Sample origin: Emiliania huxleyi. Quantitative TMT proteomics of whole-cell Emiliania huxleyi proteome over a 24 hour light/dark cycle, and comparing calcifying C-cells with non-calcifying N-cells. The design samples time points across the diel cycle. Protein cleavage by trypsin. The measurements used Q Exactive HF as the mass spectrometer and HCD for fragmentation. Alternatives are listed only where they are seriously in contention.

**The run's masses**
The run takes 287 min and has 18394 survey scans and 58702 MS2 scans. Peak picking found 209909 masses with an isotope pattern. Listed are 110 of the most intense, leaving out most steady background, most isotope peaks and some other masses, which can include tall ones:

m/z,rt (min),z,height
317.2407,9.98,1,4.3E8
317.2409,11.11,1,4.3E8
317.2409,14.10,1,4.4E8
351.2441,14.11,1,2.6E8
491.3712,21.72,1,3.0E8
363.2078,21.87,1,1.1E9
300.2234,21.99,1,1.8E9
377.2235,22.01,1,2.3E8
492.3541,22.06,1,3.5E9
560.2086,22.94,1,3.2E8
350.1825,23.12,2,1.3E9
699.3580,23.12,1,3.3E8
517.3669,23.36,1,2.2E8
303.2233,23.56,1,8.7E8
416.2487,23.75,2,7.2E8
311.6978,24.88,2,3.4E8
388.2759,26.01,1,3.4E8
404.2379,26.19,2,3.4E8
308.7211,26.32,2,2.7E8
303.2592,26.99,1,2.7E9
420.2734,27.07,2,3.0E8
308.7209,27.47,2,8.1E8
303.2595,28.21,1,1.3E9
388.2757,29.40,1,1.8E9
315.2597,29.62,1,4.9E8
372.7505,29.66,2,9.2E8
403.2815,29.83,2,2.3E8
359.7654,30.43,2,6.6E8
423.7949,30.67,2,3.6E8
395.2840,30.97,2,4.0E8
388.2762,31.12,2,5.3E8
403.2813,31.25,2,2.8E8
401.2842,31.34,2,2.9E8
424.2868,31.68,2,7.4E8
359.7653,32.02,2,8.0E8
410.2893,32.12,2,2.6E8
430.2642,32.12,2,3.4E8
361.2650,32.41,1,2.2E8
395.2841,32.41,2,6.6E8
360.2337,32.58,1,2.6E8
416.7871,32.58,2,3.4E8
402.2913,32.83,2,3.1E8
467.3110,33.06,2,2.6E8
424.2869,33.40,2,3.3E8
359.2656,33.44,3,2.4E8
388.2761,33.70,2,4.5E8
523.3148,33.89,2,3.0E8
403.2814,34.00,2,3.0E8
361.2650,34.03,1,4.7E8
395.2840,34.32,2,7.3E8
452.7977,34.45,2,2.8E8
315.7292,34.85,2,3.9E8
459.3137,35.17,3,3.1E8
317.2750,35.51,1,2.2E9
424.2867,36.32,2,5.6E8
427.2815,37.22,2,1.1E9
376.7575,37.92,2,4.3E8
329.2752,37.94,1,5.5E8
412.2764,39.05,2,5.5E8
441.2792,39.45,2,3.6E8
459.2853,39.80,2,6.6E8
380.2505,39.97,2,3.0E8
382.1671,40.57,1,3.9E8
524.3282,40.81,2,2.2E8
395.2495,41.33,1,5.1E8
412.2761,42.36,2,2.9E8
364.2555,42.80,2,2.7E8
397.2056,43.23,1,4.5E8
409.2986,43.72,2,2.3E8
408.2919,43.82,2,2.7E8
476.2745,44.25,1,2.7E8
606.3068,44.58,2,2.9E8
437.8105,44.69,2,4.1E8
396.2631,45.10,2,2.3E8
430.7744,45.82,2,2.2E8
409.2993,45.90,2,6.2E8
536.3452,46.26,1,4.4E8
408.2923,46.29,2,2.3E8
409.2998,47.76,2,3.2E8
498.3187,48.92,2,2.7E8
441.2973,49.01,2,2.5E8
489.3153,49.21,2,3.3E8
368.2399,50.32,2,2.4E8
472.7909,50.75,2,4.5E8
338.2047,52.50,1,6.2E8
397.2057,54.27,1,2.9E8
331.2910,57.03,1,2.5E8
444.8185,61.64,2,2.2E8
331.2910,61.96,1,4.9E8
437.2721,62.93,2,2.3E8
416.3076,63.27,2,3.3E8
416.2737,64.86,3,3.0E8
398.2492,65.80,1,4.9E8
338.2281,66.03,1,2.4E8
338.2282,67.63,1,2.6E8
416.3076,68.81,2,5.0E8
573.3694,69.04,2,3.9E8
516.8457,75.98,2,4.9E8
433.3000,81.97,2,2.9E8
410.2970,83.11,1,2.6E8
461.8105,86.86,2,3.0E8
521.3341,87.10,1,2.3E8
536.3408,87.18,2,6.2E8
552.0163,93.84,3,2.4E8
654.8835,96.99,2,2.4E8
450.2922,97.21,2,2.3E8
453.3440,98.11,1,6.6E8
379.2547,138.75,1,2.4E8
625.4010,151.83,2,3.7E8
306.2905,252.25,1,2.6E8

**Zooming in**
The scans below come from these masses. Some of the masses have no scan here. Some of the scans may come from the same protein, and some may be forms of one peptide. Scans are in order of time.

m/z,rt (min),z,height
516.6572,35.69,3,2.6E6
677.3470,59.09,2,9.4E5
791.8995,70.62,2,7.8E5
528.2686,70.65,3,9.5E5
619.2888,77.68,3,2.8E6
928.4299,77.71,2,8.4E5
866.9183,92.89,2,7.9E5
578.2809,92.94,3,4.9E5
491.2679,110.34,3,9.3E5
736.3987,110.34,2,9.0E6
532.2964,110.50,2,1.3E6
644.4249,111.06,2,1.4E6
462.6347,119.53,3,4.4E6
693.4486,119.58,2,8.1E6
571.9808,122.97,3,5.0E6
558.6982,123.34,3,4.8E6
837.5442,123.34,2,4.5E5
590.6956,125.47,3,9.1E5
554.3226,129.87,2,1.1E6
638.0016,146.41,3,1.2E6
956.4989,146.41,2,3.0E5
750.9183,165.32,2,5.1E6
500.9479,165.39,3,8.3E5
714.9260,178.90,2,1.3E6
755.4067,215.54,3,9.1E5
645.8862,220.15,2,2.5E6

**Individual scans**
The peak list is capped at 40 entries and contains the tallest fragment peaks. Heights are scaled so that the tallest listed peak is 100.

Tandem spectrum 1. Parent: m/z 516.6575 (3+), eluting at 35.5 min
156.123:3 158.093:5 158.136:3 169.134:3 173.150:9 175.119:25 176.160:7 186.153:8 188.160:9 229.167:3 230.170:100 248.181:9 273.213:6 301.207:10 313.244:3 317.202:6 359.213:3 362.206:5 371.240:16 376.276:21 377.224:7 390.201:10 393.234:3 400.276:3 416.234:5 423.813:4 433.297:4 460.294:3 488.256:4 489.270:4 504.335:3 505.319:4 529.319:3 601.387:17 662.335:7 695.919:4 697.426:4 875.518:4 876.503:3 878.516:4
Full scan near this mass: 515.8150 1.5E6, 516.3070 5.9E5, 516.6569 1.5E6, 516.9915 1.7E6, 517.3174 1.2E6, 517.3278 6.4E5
Match: [TMT6plex]-C[Carbamidomethyl]VTK[TMT6plex]PGAK[TMT6plex], firm, 99%
From: Mitochondrial import inner membrane translocase subunit (EMIHUDRAFT_64409, R1CW10)
Annotated peaks: 376.276 is y1, 504.335 is y3, 601.387 is y4, 390.201 is b1, 489.270 is b2, 362.206 is a1, 230.170 is whole tag

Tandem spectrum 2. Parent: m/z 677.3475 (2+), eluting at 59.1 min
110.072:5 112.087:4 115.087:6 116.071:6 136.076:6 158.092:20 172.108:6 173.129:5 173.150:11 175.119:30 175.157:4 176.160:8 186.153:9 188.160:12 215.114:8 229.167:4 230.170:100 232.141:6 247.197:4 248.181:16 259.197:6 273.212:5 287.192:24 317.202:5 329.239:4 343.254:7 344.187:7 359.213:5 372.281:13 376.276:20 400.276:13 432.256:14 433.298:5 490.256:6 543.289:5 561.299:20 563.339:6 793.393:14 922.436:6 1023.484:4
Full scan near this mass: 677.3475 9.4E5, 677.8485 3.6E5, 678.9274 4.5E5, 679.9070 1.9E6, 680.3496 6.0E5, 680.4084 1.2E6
Match: [TMT6plex]-GIYDDETVGR, firm, 99%
From: AB hydrolase-1 domain-containing protein (EMIHUDRAFT_113631, R1D2Y1)
Annotated peaks: 175.119 is y1, 232.141 is y2, 432.256 is y4, 561.299 is y5, 287.192 is b1, 400.276 is b2, 563.339 is b3, 793.393 is b5, 922.436 is b6, 1023.484 is b7, 158.092 is y1-NH3, 215.114 is y2-NH3, 543.289 is y5-H2O, 259.197 is a1, 372.281 is a2, 112.087 is imm. R-NH3, 136.076 is imm. Y, 230.170 is whole tag

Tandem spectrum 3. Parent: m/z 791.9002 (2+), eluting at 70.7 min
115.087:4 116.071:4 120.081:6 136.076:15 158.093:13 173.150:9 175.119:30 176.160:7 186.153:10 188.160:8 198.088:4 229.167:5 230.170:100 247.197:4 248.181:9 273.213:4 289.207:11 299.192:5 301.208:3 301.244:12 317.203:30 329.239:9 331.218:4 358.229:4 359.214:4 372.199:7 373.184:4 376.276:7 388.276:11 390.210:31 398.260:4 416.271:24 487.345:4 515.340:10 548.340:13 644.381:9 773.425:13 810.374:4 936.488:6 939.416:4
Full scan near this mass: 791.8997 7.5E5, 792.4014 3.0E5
Match: [TMT6plex]-SVVEEYAADQSR, firm, 99%
From: Putative L-ascorbate peroxidase (EMIHUDRAFT_434150, R1EZH7)
Annotated peaks: 175.119 is y1, 390.210 is y3, 810.374 is y7, 939.416 is y8, 317.203 is b1, 416.271 is b2, 515.340 is b3, 644.381 is b4, 773.425 is b5, 936.488 is b6, 158.093 is y1-NH3, 372.199 is y3-H2O, 373.184 is y3-NH3, 398.260 is b2-H2O, 289.207 is a1, 388.276 is a2, 487.345 is a3, 136.076 is imm. Y, 230.170 is whole tag

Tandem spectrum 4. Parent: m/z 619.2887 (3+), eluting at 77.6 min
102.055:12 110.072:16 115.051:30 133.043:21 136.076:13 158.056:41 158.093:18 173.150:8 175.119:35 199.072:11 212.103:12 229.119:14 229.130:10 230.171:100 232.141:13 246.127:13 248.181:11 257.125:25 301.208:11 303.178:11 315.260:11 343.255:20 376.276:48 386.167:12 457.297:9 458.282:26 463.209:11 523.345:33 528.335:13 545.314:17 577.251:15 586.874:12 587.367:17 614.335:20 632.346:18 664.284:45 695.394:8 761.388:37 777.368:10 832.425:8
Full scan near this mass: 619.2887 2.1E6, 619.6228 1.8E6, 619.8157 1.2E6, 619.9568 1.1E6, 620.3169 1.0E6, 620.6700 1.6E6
Match: [TMT6plex]-LDSSEASC[Carbamidomethyl]ISNC[Carbamidomethyl]AGR, firm, 99%
From: Mitochondrial import inner membrane translocase subunit (EMIHUDRAFT_64409, R1CW10)
Annotated peaks: 175.119 is y1, 232.141 is y2, 303.178 is y3, 463.209 is y4, 577.251 is y5, 664.284 is y6, 777.368 is y7, 343.255 is b1, 458.282 is b2, 545.314 is b3, 632.346 is b4, 761.388 is b5, 832.425 is b6, 158.093 is y1-NH3, 614.335 is b4-H2O, 315.260 is a1, 102.055 is imm. E, 133.043 is imm. C(cam), 230.171 is whole tag

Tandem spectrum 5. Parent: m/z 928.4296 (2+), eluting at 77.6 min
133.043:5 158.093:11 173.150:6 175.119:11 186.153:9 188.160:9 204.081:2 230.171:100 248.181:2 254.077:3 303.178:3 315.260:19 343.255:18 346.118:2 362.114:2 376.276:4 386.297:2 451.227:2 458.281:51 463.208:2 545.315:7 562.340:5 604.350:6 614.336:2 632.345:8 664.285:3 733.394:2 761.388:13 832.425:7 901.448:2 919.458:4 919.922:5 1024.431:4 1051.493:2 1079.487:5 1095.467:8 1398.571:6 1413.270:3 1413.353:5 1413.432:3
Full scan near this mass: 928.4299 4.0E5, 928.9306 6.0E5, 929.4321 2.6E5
Same neutral mass as scan 4, at another charge and at about the same time. The peaks in common include that scan's b3, b4, b5, b6, y1, y3, y4 and y6.
Match: [TMT6plex]-LDSSEASC[Carbamidomethyl]ISNC[Carbamidomethyl]AGR, firm, 99%
From: Mitochondrial import inner membrane translocase subunit (EMIHUDRAFT_64409, R1CW10)
Annotated peaks: 175.119 is y1, 303.178 is y3, 463.208 is y4, 664.285 is y6, 1024.431 is y9, 1095.467 is y10, 1398.571 is y13, 343.255 is b1, 458.281 is b2, 545.315 is b3, 632.345 is b4, 761.388 is b5, 832.425 is b6, 919.458 is b7, 1079.487 is b8, 158.093 is y1-NH3, 614.336 is b4-H2O, 901.448 is b7-H2O, 315.260 is a1, 604.350 is a4, 733.394 is a5, 1051.493 is a8, 919.922 is parent-NH3(2+), 346.118 is int(NC[Carbamidomethyl]A), 362.114 is int(SNC[Carbamidomethyl]), 133.043 is imm. C(cam), 230.171 is whole tag

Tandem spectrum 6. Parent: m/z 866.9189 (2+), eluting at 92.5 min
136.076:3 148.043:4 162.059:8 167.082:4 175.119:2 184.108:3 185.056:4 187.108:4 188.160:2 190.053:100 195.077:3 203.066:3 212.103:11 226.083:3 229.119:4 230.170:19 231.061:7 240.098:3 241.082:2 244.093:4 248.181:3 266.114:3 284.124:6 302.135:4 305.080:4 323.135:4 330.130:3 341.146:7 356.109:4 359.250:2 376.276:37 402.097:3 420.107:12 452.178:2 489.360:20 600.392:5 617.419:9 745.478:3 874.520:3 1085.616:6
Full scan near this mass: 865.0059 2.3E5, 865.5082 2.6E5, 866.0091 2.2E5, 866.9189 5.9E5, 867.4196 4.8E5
Match: [Acetyl]-M[Oxidation]DDVEPNEQQLK[TMT6plex], firm, 99%
From: Mitochondrial import inner membrane translocase subunit (EMIHUDRAFT_64409, R1CW10)
Annotated peaks: 376.276 is y1, 489.360 is y2, 617.419 is y3, 745.478 is y4, 874.520 is y5, 1085.616 is y7, 190.053 is b1, 305.080 is b2, 420.107 is b3, 359.250 is y1-NH3, 600.392 is y3-NH3, 241.082 is b2-CH4SO, 356.109 is b3-CH4SO, 402.097 is b3-H2O, 162.059 is a1, 184.108 is int(PN-CO), 203.066 is int(DD-CO), 212.103 is int(PN), 226.083 is int(NE-H2O), 229.119 is int(VE), 231.061 is int(DD), 244.093 is int(NE), 323.135 is int(EPN-H2O), 330.130 is int(DDV), 341.146 is int(EPN), 230.170 is whole tag

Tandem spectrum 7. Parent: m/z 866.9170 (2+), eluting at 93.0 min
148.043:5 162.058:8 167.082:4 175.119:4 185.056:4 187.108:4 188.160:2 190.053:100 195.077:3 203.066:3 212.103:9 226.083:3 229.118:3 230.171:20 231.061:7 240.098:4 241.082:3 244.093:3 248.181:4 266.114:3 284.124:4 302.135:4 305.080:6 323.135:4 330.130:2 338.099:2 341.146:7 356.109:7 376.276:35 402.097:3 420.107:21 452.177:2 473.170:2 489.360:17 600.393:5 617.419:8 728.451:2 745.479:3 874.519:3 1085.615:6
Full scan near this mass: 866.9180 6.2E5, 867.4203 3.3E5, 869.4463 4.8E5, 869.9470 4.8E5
Same precursor as scan 6. Shared peaks include scan 6's b2, b3, y1, y2, y3, y4, y5 and y7.
Match: [Acetyl]-M[Oxidation]DDVEPNEQQLK[TMT6plex], firm, 99%
From: Mitochondrial import inner membrane translocase subunit (EMIHUDRAFT_64409, R1CW10)
Annotated peaks: 376.276 is y1, 489.360 is y2, 617.419 is y3, 745.479 is y4, 874.519 is y5, 1085.615 is y7, 190.053 is b1, 305.080 is b2, 420.107 is b3, 600.393 is y3-NH3, 728.451 is y4-NH3, 241.082 is b2-CH4SO, 356.109 is b3-CH4SO, 402.097 is b3-H2O, 162.058 is a1, 203.066 is int(DD-CO), 212.103 is int(PN), 226.083 is int(NE-H2O), 229.118 is int(VE), 231.061 is int(DD), 244.093 is int(NE), 323.135 is int(EPN-H2O), 330.130 is int(DDV), 341.146 is int(EPN), 230.171 is whole tag

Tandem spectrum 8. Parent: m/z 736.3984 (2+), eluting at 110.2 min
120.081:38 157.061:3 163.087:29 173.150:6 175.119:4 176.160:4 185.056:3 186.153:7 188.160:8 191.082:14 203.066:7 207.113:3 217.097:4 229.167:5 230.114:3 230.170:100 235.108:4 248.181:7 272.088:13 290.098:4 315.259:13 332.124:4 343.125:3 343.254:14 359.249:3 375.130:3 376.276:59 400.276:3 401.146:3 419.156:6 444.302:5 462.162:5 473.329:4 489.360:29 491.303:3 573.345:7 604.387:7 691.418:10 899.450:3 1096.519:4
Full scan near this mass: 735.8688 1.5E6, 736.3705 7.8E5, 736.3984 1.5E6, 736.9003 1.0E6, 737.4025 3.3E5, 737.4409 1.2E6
Match: [TMT6plex]-LTETC[Carbamidomethyl]FDK[TMT6plex], firm, 99%
From: Mitochondrial import inner membrane translocase subunit (EMIHUDRAFT_64409, R1CW10)
Annotated peaks: 376.276 is y1, 491.303 is y2, 899.450 is y5, 343.254 is b1, 444.302 is b2, 573.345 is b3, 1096.519 is b7, 359.249 is y1-NH3, 315.259 is a1, 120.081 is imm. F, 230.170 is whole tag

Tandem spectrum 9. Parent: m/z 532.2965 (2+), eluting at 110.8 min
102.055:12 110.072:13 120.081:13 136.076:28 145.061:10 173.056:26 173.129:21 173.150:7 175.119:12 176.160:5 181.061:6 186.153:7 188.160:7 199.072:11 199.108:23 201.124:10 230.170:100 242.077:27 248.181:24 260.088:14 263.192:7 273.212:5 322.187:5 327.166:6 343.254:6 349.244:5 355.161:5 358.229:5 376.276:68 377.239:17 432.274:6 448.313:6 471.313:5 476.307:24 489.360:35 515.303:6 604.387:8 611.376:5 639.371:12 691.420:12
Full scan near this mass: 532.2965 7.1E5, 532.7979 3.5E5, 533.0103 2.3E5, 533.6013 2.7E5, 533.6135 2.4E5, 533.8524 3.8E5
Match: no confident match

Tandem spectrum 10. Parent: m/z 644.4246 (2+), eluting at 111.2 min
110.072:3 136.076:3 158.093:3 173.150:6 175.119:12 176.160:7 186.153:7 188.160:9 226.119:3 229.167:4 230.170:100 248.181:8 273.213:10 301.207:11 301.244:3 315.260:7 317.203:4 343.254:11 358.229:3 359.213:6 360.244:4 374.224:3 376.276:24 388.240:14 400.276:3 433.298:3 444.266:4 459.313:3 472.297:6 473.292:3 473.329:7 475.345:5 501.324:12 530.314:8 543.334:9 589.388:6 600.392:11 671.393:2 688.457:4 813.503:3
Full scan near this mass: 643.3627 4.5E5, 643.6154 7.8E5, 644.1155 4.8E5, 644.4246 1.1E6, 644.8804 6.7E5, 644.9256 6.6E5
Match: [TMT6plex]-ASIVVNVK[TMT6plex], firm, 99%
From: Glutathione peroxidase (GPX4, R1DLI3)
Annotated peaks: 376.276 is y1, 475.345 is y2, 589.388 is y3, 688.457 is y4, 301.207 is b1, 388.240 is b2, 501.324 is b3, 600.392 is b4, 813.503 is b6, 273.213 is a1, 360.244 is a2, 473.329 is a3, 230.170 is whole tag

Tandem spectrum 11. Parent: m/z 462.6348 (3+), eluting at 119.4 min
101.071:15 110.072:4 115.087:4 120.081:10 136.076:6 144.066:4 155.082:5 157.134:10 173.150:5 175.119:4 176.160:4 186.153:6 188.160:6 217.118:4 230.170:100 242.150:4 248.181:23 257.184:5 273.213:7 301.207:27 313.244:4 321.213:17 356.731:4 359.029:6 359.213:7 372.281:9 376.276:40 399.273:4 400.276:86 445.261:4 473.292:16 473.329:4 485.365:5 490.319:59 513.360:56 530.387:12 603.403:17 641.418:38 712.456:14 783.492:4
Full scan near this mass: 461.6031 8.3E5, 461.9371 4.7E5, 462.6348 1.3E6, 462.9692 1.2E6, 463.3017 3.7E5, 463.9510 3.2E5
Match: [TMT6plex]-AVIQAAINK[TMT6plex], firm, 99%
From: Mitochondrial import inner membrane translocase subunit (EMIHUDRAFT_64409, R1CW10)
Annotated peaks: 376.276 is y1, 490.319 is y2, 603.403 is y3, 301.207 is b1, 400.276 is b2, 513.360 is b3, 641.418 is b4, 712.456 is b5, 783.492 is b6, 473.292 is y2-NH3, 273.213 is a1, 372.281 is a2, 485.365 is a3, 242.150 is int(IQ), 101.071 is imm. Q, 230.170 is whole tag

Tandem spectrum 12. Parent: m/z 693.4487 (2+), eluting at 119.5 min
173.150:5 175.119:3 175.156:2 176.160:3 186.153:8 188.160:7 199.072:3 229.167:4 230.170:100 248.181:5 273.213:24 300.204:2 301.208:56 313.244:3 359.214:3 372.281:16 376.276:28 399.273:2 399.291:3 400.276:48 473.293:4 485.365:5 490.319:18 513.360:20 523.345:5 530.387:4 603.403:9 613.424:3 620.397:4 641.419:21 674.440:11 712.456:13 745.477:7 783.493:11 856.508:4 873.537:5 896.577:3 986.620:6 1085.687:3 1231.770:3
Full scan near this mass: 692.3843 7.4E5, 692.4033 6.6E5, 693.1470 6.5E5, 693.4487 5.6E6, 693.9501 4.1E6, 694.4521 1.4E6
Same neutral mass as scan 11, at another charge and at about the same time. Recurring here: scan 11's b2, b3, b4, b5, b6, y1, y2 and y3.
Match: [TMT6plex]-AVIQAAINK[TMT6plex], firm, 99%
From: Mitochondrial import inner membrane translocase subunit (EMIHUDRAFT_64409, R1CW10)
Annotated peaks: 376.276 is y1, 490.319 is y2, 603.403 is y3, 674.440 is y4, 745.477 is y5, 873.537 is y6, 986.620 is y7, 1085.687 is y8, 301.208 is b1, 400.276 is b2, 513.360 is b3, 641.419 is b4, 712.456 is b5, 783.493 is b6, 896.577 is b7, 473.293 is y2-NH3, 856.508 is y6-NH3, 273.213 is a1, 372.281 is a2, 485.365 is a3, 613.424 is a4, 230.170 is whole tag

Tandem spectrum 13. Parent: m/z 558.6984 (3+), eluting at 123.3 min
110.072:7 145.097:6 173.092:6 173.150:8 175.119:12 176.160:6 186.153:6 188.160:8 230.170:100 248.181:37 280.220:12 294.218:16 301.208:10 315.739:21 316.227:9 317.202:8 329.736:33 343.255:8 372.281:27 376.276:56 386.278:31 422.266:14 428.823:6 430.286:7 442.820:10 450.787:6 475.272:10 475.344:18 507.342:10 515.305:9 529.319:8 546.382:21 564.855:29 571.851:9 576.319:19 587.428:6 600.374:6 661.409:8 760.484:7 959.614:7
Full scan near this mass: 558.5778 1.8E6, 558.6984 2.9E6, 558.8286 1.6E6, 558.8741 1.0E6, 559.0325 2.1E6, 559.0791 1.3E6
Match: [TMT6plex]-K[TMT6plex]ALLEDAVK[TMT6plex], firm, 99%
From: Uncharacterized protein (EMIHUDRAFT_349179, R1G766)
Annotated peaks: 376.276 is y1, 475.344 is y2, 546.382 is y3, 661.409 is y4, 587.428 is b1, 294.218 is b1(2+), 329.736 is b2(2+), 386.278 is b3(2+), 442.820 is b4(2+), 507.342 is b5(2+), 564.855 is b6(2+), 600.374 is b7(2+), 230.170 is whole tag

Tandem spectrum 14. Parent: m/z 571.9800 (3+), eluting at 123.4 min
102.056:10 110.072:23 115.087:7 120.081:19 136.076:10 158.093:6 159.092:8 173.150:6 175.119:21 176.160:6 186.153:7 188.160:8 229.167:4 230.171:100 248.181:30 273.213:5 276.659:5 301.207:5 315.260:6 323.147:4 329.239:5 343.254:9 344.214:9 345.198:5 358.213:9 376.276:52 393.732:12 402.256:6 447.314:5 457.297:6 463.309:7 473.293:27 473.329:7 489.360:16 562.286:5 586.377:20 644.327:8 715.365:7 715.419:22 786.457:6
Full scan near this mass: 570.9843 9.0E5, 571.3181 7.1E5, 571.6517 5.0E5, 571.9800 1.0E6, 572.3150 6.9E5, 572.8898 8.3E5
Match: [TMT6plex]-TAALEAAAAAGGHAFR, firm, 99%
From: Sulfotransferase domain-containing protein (EMIHUDRAFT_96168, R1C876)
Annotated peaks: 175.119 is y1, 644.327 is y6, 715.365 is y7, 402.256 is b2, 473.293 is b3, 586.377 is b4, 715.419 is b5, 786.457 is b6, 158.093 is y1-NH3, 323.147 is int(AGGH), 102.056 is imm. E, 110.072 is imm. H, 120.081 is imm. F, 230.171 is whole tag

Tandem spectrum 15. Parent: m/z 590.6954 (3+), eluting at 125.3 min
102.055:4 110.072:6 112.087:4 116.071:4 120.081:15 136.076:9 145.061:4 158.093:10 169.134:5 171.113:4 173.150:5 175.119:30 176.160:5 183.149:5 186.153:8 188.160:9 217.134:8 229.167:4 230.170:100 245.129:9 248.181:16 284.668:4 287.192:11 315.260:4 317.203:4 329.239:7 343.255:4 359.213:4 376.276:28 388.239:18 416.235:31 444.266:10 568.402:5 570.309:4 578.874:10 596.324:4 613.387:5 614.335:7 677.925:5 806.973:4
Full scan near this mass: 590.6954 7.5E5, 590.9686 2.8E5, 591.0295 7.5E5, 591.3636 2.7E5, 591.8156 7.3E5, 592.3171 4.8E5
Match: [TMT6plex]-GEPTPIK[TMT6plex]PFLGR, good, 90%
From: Glutathione peroxidase (GPX4, R1DLI3)
Annotated peaks: 175.119 is y1, 578.874 is y8(2+), 677.925 is y10(2+), 287.192 is b1, 416.235 is b2, 614.335 is b4, 158.093 is y1-NH3, 596.324 is b4-H2O, 388.239 is a2, 568.402 is int(PIK[TMT6plex]), 102.055 is imm. E, 112.087 is imm. R-NH3, 120.081 is imm. F, 230.170 is whole tag

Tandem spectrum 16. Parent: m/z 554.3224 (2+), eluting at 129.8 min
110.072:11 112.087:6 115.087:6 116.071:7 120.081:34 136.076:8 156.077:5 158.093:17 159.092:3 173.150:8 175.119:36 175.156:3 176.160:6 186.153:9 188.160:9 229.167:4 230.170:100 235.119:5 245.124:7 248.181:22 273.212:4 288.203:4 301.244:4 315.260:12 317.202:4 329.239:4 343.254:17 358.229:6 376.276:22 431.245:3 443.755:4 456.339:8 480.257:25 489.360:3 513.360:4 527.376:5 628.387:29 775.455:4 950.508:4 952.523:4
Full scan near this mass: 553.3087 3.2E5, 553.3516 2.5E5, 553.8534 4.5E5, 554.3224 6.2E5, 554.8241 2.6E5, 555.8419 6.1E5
Match: [TMT6plex]-LLGDFASR, firm, 99%
From: AB hydrolase-1 domain-containing protein (EMIHUDRAFT_113631, R1D2Y1)
Annotated peaks: 175.119 is y1, 480.257 is y4, 343.254 is b1, 456.339 is b2, 513.360 is b3, 628.387 is b4, 775.455 is b5, 158.093 is y1-NH3, 245.124 is y2-NH3, 315.260 is a1, 112.087 is imm. R-NH3, 120.081 is imm. F, 230.170 is whole tag

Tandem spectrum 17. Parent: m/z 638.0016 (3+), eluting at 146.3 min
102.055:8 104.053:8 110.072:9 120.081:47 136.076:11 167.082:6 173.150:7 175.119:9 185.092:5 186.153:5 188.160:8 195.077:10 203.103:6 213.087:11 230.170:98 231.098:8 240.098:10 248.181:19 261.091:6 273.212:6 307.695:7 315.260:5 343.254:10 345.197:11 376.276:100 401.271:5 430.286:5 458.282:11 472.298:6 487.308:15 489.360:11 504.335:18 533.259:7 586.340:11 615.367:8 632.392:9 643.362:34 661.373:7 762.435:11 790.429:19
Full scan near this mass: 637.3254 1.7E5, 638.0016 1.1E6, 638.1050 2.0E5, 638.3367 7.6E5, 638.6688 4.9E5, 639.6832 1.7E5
Match: [TMT6plex]-DLQGFMETEQQK[TMT6plex], firm, 99%
From: Mitochondrial import inner membrane translocase subunit (EMIHUDRAFT_64409, R1CW10)
Annotated peaks: 376.276 is y1, 504.335 is y2, 632.392 is y3, 345.197 is b1, 458.282 is b2, 586.340 is b3, 643.362 is b4, 790.429 is b5, 487.308 is y2-NH3, 615.367 is y3-NH3, 430.286 is a2, 762.435 is a5, 203.103 is int(ET-CO), 213.087 is int(ET-H2O), 231.098 is int(ET), 261.091 is int(ME), 102.055 is imm. E, 104.053 is imm. M, 120.081 is imm. F, 230.170 is whole tag

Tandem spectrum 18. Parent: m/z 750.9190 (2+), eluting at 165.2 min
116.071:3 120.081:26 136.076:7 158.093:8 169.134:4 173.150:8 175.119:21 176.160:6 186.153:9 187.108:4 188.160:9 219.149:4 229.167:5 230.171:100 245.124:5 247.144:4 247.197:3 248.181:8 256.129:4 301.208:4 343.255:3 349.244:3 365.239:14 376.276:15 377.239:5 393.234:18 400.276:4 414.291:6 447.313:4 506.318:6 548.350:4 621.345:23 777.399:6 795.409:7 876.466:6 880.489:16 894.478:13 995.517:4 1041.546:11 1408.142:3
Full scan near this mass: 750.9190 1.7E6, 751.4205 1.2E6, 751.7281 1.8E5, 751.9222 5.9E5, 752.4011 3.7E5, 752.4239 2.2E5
Match: [TMT6plex]-YLDSSVFVVSR, firm, 99%
From: Mitochondrial import inner membrane translocase subunit (EMIHUDRAFT_64409, R1CW10)
Annotated peaks: 175.119 is y1, 880.489 is y8, 995.517 is y9, 393.234 is b1, 506.318 is b2, 621.345 is b3, 795.409 is b5, 894.478 is b6, 1041.546 is b7, 158.093 is y1-NH3, 245.124 is y2-NH3, 777.399 is b5-H2O, 876.466 is b6-H2O, 365.239 is a1, 187.108 is int(SV), 219.149 is int(VF-CO), 247.144 is int(VF), 120.081 is imm. F, 136.076 is imm. Y, 230.171 is whole tag

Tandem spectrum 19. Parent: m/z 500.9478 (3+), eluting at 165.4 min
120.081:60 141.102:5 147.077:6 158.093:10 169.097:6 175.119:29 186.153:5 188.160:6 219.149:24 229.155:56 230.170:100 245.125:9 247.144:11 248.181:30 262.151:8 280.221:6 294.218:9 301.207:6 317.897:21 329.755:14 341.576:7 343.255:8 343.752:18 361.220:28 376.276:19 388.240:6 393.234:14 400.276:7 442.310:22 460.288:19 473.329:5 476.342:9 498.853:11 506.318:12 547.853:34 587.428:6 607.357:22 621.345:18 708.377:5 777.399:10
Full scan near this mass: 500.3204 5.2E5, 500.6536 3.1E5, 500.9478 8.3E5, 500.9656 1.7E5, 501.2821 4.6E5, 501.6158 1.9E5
Same neutral mass as scan 18, in a different charge state and at about the same time. Recurring here: that scan's b1, b2, b3 and y1.
Match: [TMT6plex]-YLDSSVFVVSR, firm, 99%
From: Mitochondrial import inner membrane translocase subunit (EMIHUDRAFT_64409, R1CW10)
Annotated peaks: 175.119 is y1, 262.151 is y2, 361.220 is y3, 460.288 is y4, 607.357 is y5, 393.234 is b1, 506.318 is b2, 621.345 is b3, 708.377 is b4, 158.093 is y1-NH3, 245.125 is y2-NH3, 777.399 is b5-H2O, 120.081 is imm. F, 230.170 is whole tag

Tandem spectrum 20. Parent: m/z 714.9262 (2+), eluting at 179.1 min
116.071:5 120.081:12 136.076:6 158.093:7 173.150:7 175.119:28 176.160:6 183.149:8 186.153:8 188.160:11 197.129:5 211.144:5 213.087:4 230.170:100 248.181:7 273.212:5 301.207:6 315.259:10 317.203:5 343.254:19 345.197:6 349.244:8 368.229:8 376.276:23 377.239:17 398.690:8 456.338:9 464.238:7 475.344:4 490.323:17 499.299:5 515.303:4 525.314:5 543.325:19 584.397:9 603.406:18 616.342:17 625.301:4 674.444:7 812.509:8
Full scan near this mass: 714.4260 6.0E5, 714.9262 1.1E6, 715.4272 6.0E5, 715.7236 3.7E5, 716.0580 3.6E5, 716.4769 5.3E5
Match: [TMT6plex]-FLLAPDGTPLR, good, 90%
From: Glutathione peroxidase (GPX4, R1DLI3)
Annotated peaks: 175.119 is y1, 543.325 is y5, 377.239 is b1, 490.323 is b2, 603.406 is b3, 674.444 is b4, 158.093 is y1-NH3, 368.229 is y3-NH3, 525.314 is y5-H2O, 349.244 is a1, 120.081 is imm. F, 230.170 is whole tag

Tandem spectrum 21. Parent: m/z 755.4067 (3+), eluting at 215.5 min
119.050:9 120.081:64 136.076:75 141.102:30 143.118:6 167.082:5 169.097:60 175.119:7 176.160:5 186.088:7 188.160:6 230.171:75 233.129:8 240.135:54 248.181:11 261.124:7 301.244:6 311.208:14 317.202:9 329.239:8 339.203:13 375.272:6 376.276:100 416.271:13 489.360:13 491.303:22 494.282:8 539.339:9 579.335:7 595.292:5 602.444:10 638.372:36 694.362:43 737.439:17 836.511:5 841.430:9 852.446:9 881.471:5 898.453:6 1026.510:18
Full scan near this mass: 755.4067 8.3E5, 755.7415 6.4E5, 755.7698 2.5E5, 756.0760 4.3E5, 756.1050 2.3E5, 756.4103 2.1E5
Match: [TMT6plex]-SVYDFGQYPAAVVFDK[TMT6plex], firm, 99%
From: Glutathione peroxidase (GPX4, R1DLI3)
Annotated peaks: 376.276 is y1, 491.303 is y2, 638.372 is y3, 737.439 is y4, 836.511 is y5, 317.202 is b1, 416.271 is b2, 579.335 is b3, 694.362 is b4, 841.430 is b5, 898.453 is b6, 1026.510 is b7, 141.102 is int(PA-CO), 169.097 is int(PA), 186.088 is int(GQ), 233.129 is int(YP-CO), 240.135 is int(PAA), 261.124 is int(YP), 339.203 is int(PAAV), 120.081 is imm. F, 136.076 is imm. Y, 230.171 is whole tag

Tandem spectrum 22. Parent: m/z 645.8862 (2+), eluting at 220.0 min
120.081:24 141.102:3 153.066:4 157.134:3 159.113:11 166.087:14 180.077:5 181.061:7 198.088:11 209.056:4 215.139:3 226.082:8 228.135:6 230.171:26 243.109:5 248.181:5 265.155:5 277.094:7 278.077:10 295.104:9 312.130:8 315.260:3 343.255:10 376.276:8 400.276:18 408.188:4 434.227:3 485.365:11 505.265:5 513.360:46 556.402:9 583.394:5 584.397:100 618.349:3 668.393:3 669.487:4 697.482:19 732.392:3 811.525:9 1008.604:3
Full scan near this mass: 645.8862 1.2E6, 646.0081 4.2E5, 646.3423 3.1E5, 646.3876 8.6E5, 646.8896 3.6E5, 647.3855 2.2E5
Match: no confident match

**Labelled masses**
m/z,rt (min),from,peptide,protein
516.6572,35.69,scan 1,[TMT6plex]-C[Carbamidomethyl]VTK[TMT6plex]PGAK[TMT6plex],Mitochondrial import inner membrane translocase subunit (R1CW10)
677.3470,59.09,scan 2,[TMT6plex]-GIYDDETVGR,AB hydrolase-1 domain-containing protein (R1D2Y1)
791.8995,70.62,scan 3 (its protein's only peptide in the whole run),[TMT6plex]-SVVEEYAADQSR,Putative L-ascorbate peroxidase (R1EZH7) (rests on one peptide)
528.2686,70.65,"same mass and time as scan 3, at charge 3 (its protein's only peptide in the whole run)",[TMT6plex]-SVVEEYAADQSR,Putative L-ascorbate peroxidase (R1EZH7) (rests on one peptide)
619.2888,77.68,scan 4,[TMT6plex]-LDSSEASC[Carbamidomethyl]ISNC[Carbamidomethyl]AGR,Mitochondrial import inner membrane translocase subunit (R1CW10)
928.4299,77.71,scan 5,[TMT6plex]-LDSSEASC[Carbamidomethyl]ISNC[Carbamidomethyl]AGR,Mitochondrial import inner membrane translocase subunit (R1CW10)
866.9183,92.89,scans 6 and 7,[Acetyl]-M[Oxidation]DDVEPNEQQLK[TMT6plex],Mitochondrial import inner membrane translocase subunit (R1CW10)
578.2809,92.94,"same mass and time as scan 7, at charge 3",[Acetyl]-M[Oxidation]DDVEPNEQQLK[TMT6plex],Mitochondrial import inner membrane translocase subunit (R1CW10)
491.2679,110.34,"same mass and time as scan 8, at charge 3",[TMT6plex]-LTETC[Carbamidomethyl]FDK[TMT6plex],Mitochondrial import inner membrane translocase subunit (R1CW10)
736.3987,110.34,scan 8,[TMT6plex]-LTETC[Carbamidomethyl]FDK[TMT6plex],Mitochondrial import inner membrane translocase subunit (R1CW10)
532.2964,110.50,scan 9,unlabelled,-
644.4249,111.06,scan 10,[TMT6plex]-ASIVVNVK[TMT6plex],GPX4
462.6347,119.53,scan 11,[TMT6plex]-AVIQAAINK[TMT6plex],Mitochondrial import inner membrane translocase subunit (R1CW10)
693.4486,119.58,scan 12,[TMT6plex]-AVIQAAINK[TMT6plex],Mitochondrial import inner membrane translocase subunit (R1CW10)
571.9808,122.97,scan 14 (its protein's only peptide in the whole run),[TMT6plex]-TAALEAAAAAGGHAFR,Sulfotransferase domain-containing protein (R1C876) (rests on one peptide)
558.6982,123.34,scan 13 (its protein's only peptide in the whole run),[TMT6plex]-K[TMT6plex]ALLEDAVK[TMT6plex],Uncharacterized protein (R1G766) (rests on one peptide)
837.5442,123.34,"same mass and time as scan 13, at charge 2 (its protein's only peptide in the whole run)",[TMT6plex]-K[TMT6plex]ALLEDAVK[TMT6plex],Uncharacterized protein (R1G766) (rests on one peptide)
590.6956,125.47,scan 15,[TMT6plex]-GEPTPIK[TMT6plex]PFLGR,GPX4
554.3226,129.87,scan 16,[TMT6plex]-LLGDFASR,AB hydrolase-1 domain-containing protein (R1D2Y1)
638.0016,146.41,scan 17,[TMT6plex]-DLQGFMETEQQK[TMT6plex],Mitochondrial import inner membrane translocase subunit (R1CW10)
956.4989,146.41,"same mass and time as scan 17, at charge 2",[TMT6plex]-DLQGFMETEQQK[TMT6plex],Mitochondrial import inner membrane translocase subunit (R1CW10)
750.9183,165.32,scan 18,[TMT6plex]-YLDSSVFVVSR,Mitochondrial import inner membrane translocase subunit (R1CW10)
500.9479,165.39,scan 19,[TMT6plex]-YLDSSVFVVSR,Mitochondrial import inner membrane translocase subunit (R1CW10)
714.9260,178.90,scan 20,[TMT6plex]-FLLAPDGTPLR,GPX4
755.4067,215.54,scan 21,[TMT6plex]-SVYDFGQYPAAVVFDK[TMT6plex],GPX4
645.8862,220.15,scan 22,unlabelled,-

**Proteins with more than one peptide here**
- Scans 1, 4, 5, 6, 7, 8, 11, 12, 17, 18 and 19: 7 peptides of Mitochondrial import inner membrane translocase subunit (EMIHUDRAFT_64409, R1CW10). These scans cover residues 1-75 of its 84 residues.
- Scans 2 and 16: 2 peptides of AB hydrolase-1 domain-containing protein (EMIHUDRAFT_113631, R1D2Y1). These scans cover residues 136-145 and 262-269 of its 282 residues.
- Scans 10, 15, 20 and 21: 4 peptides of Glutathione peroxidase (GPX4, R1DLI3). These scans cover residues 96-115, 166-181 and 216-226 of its 286 residues.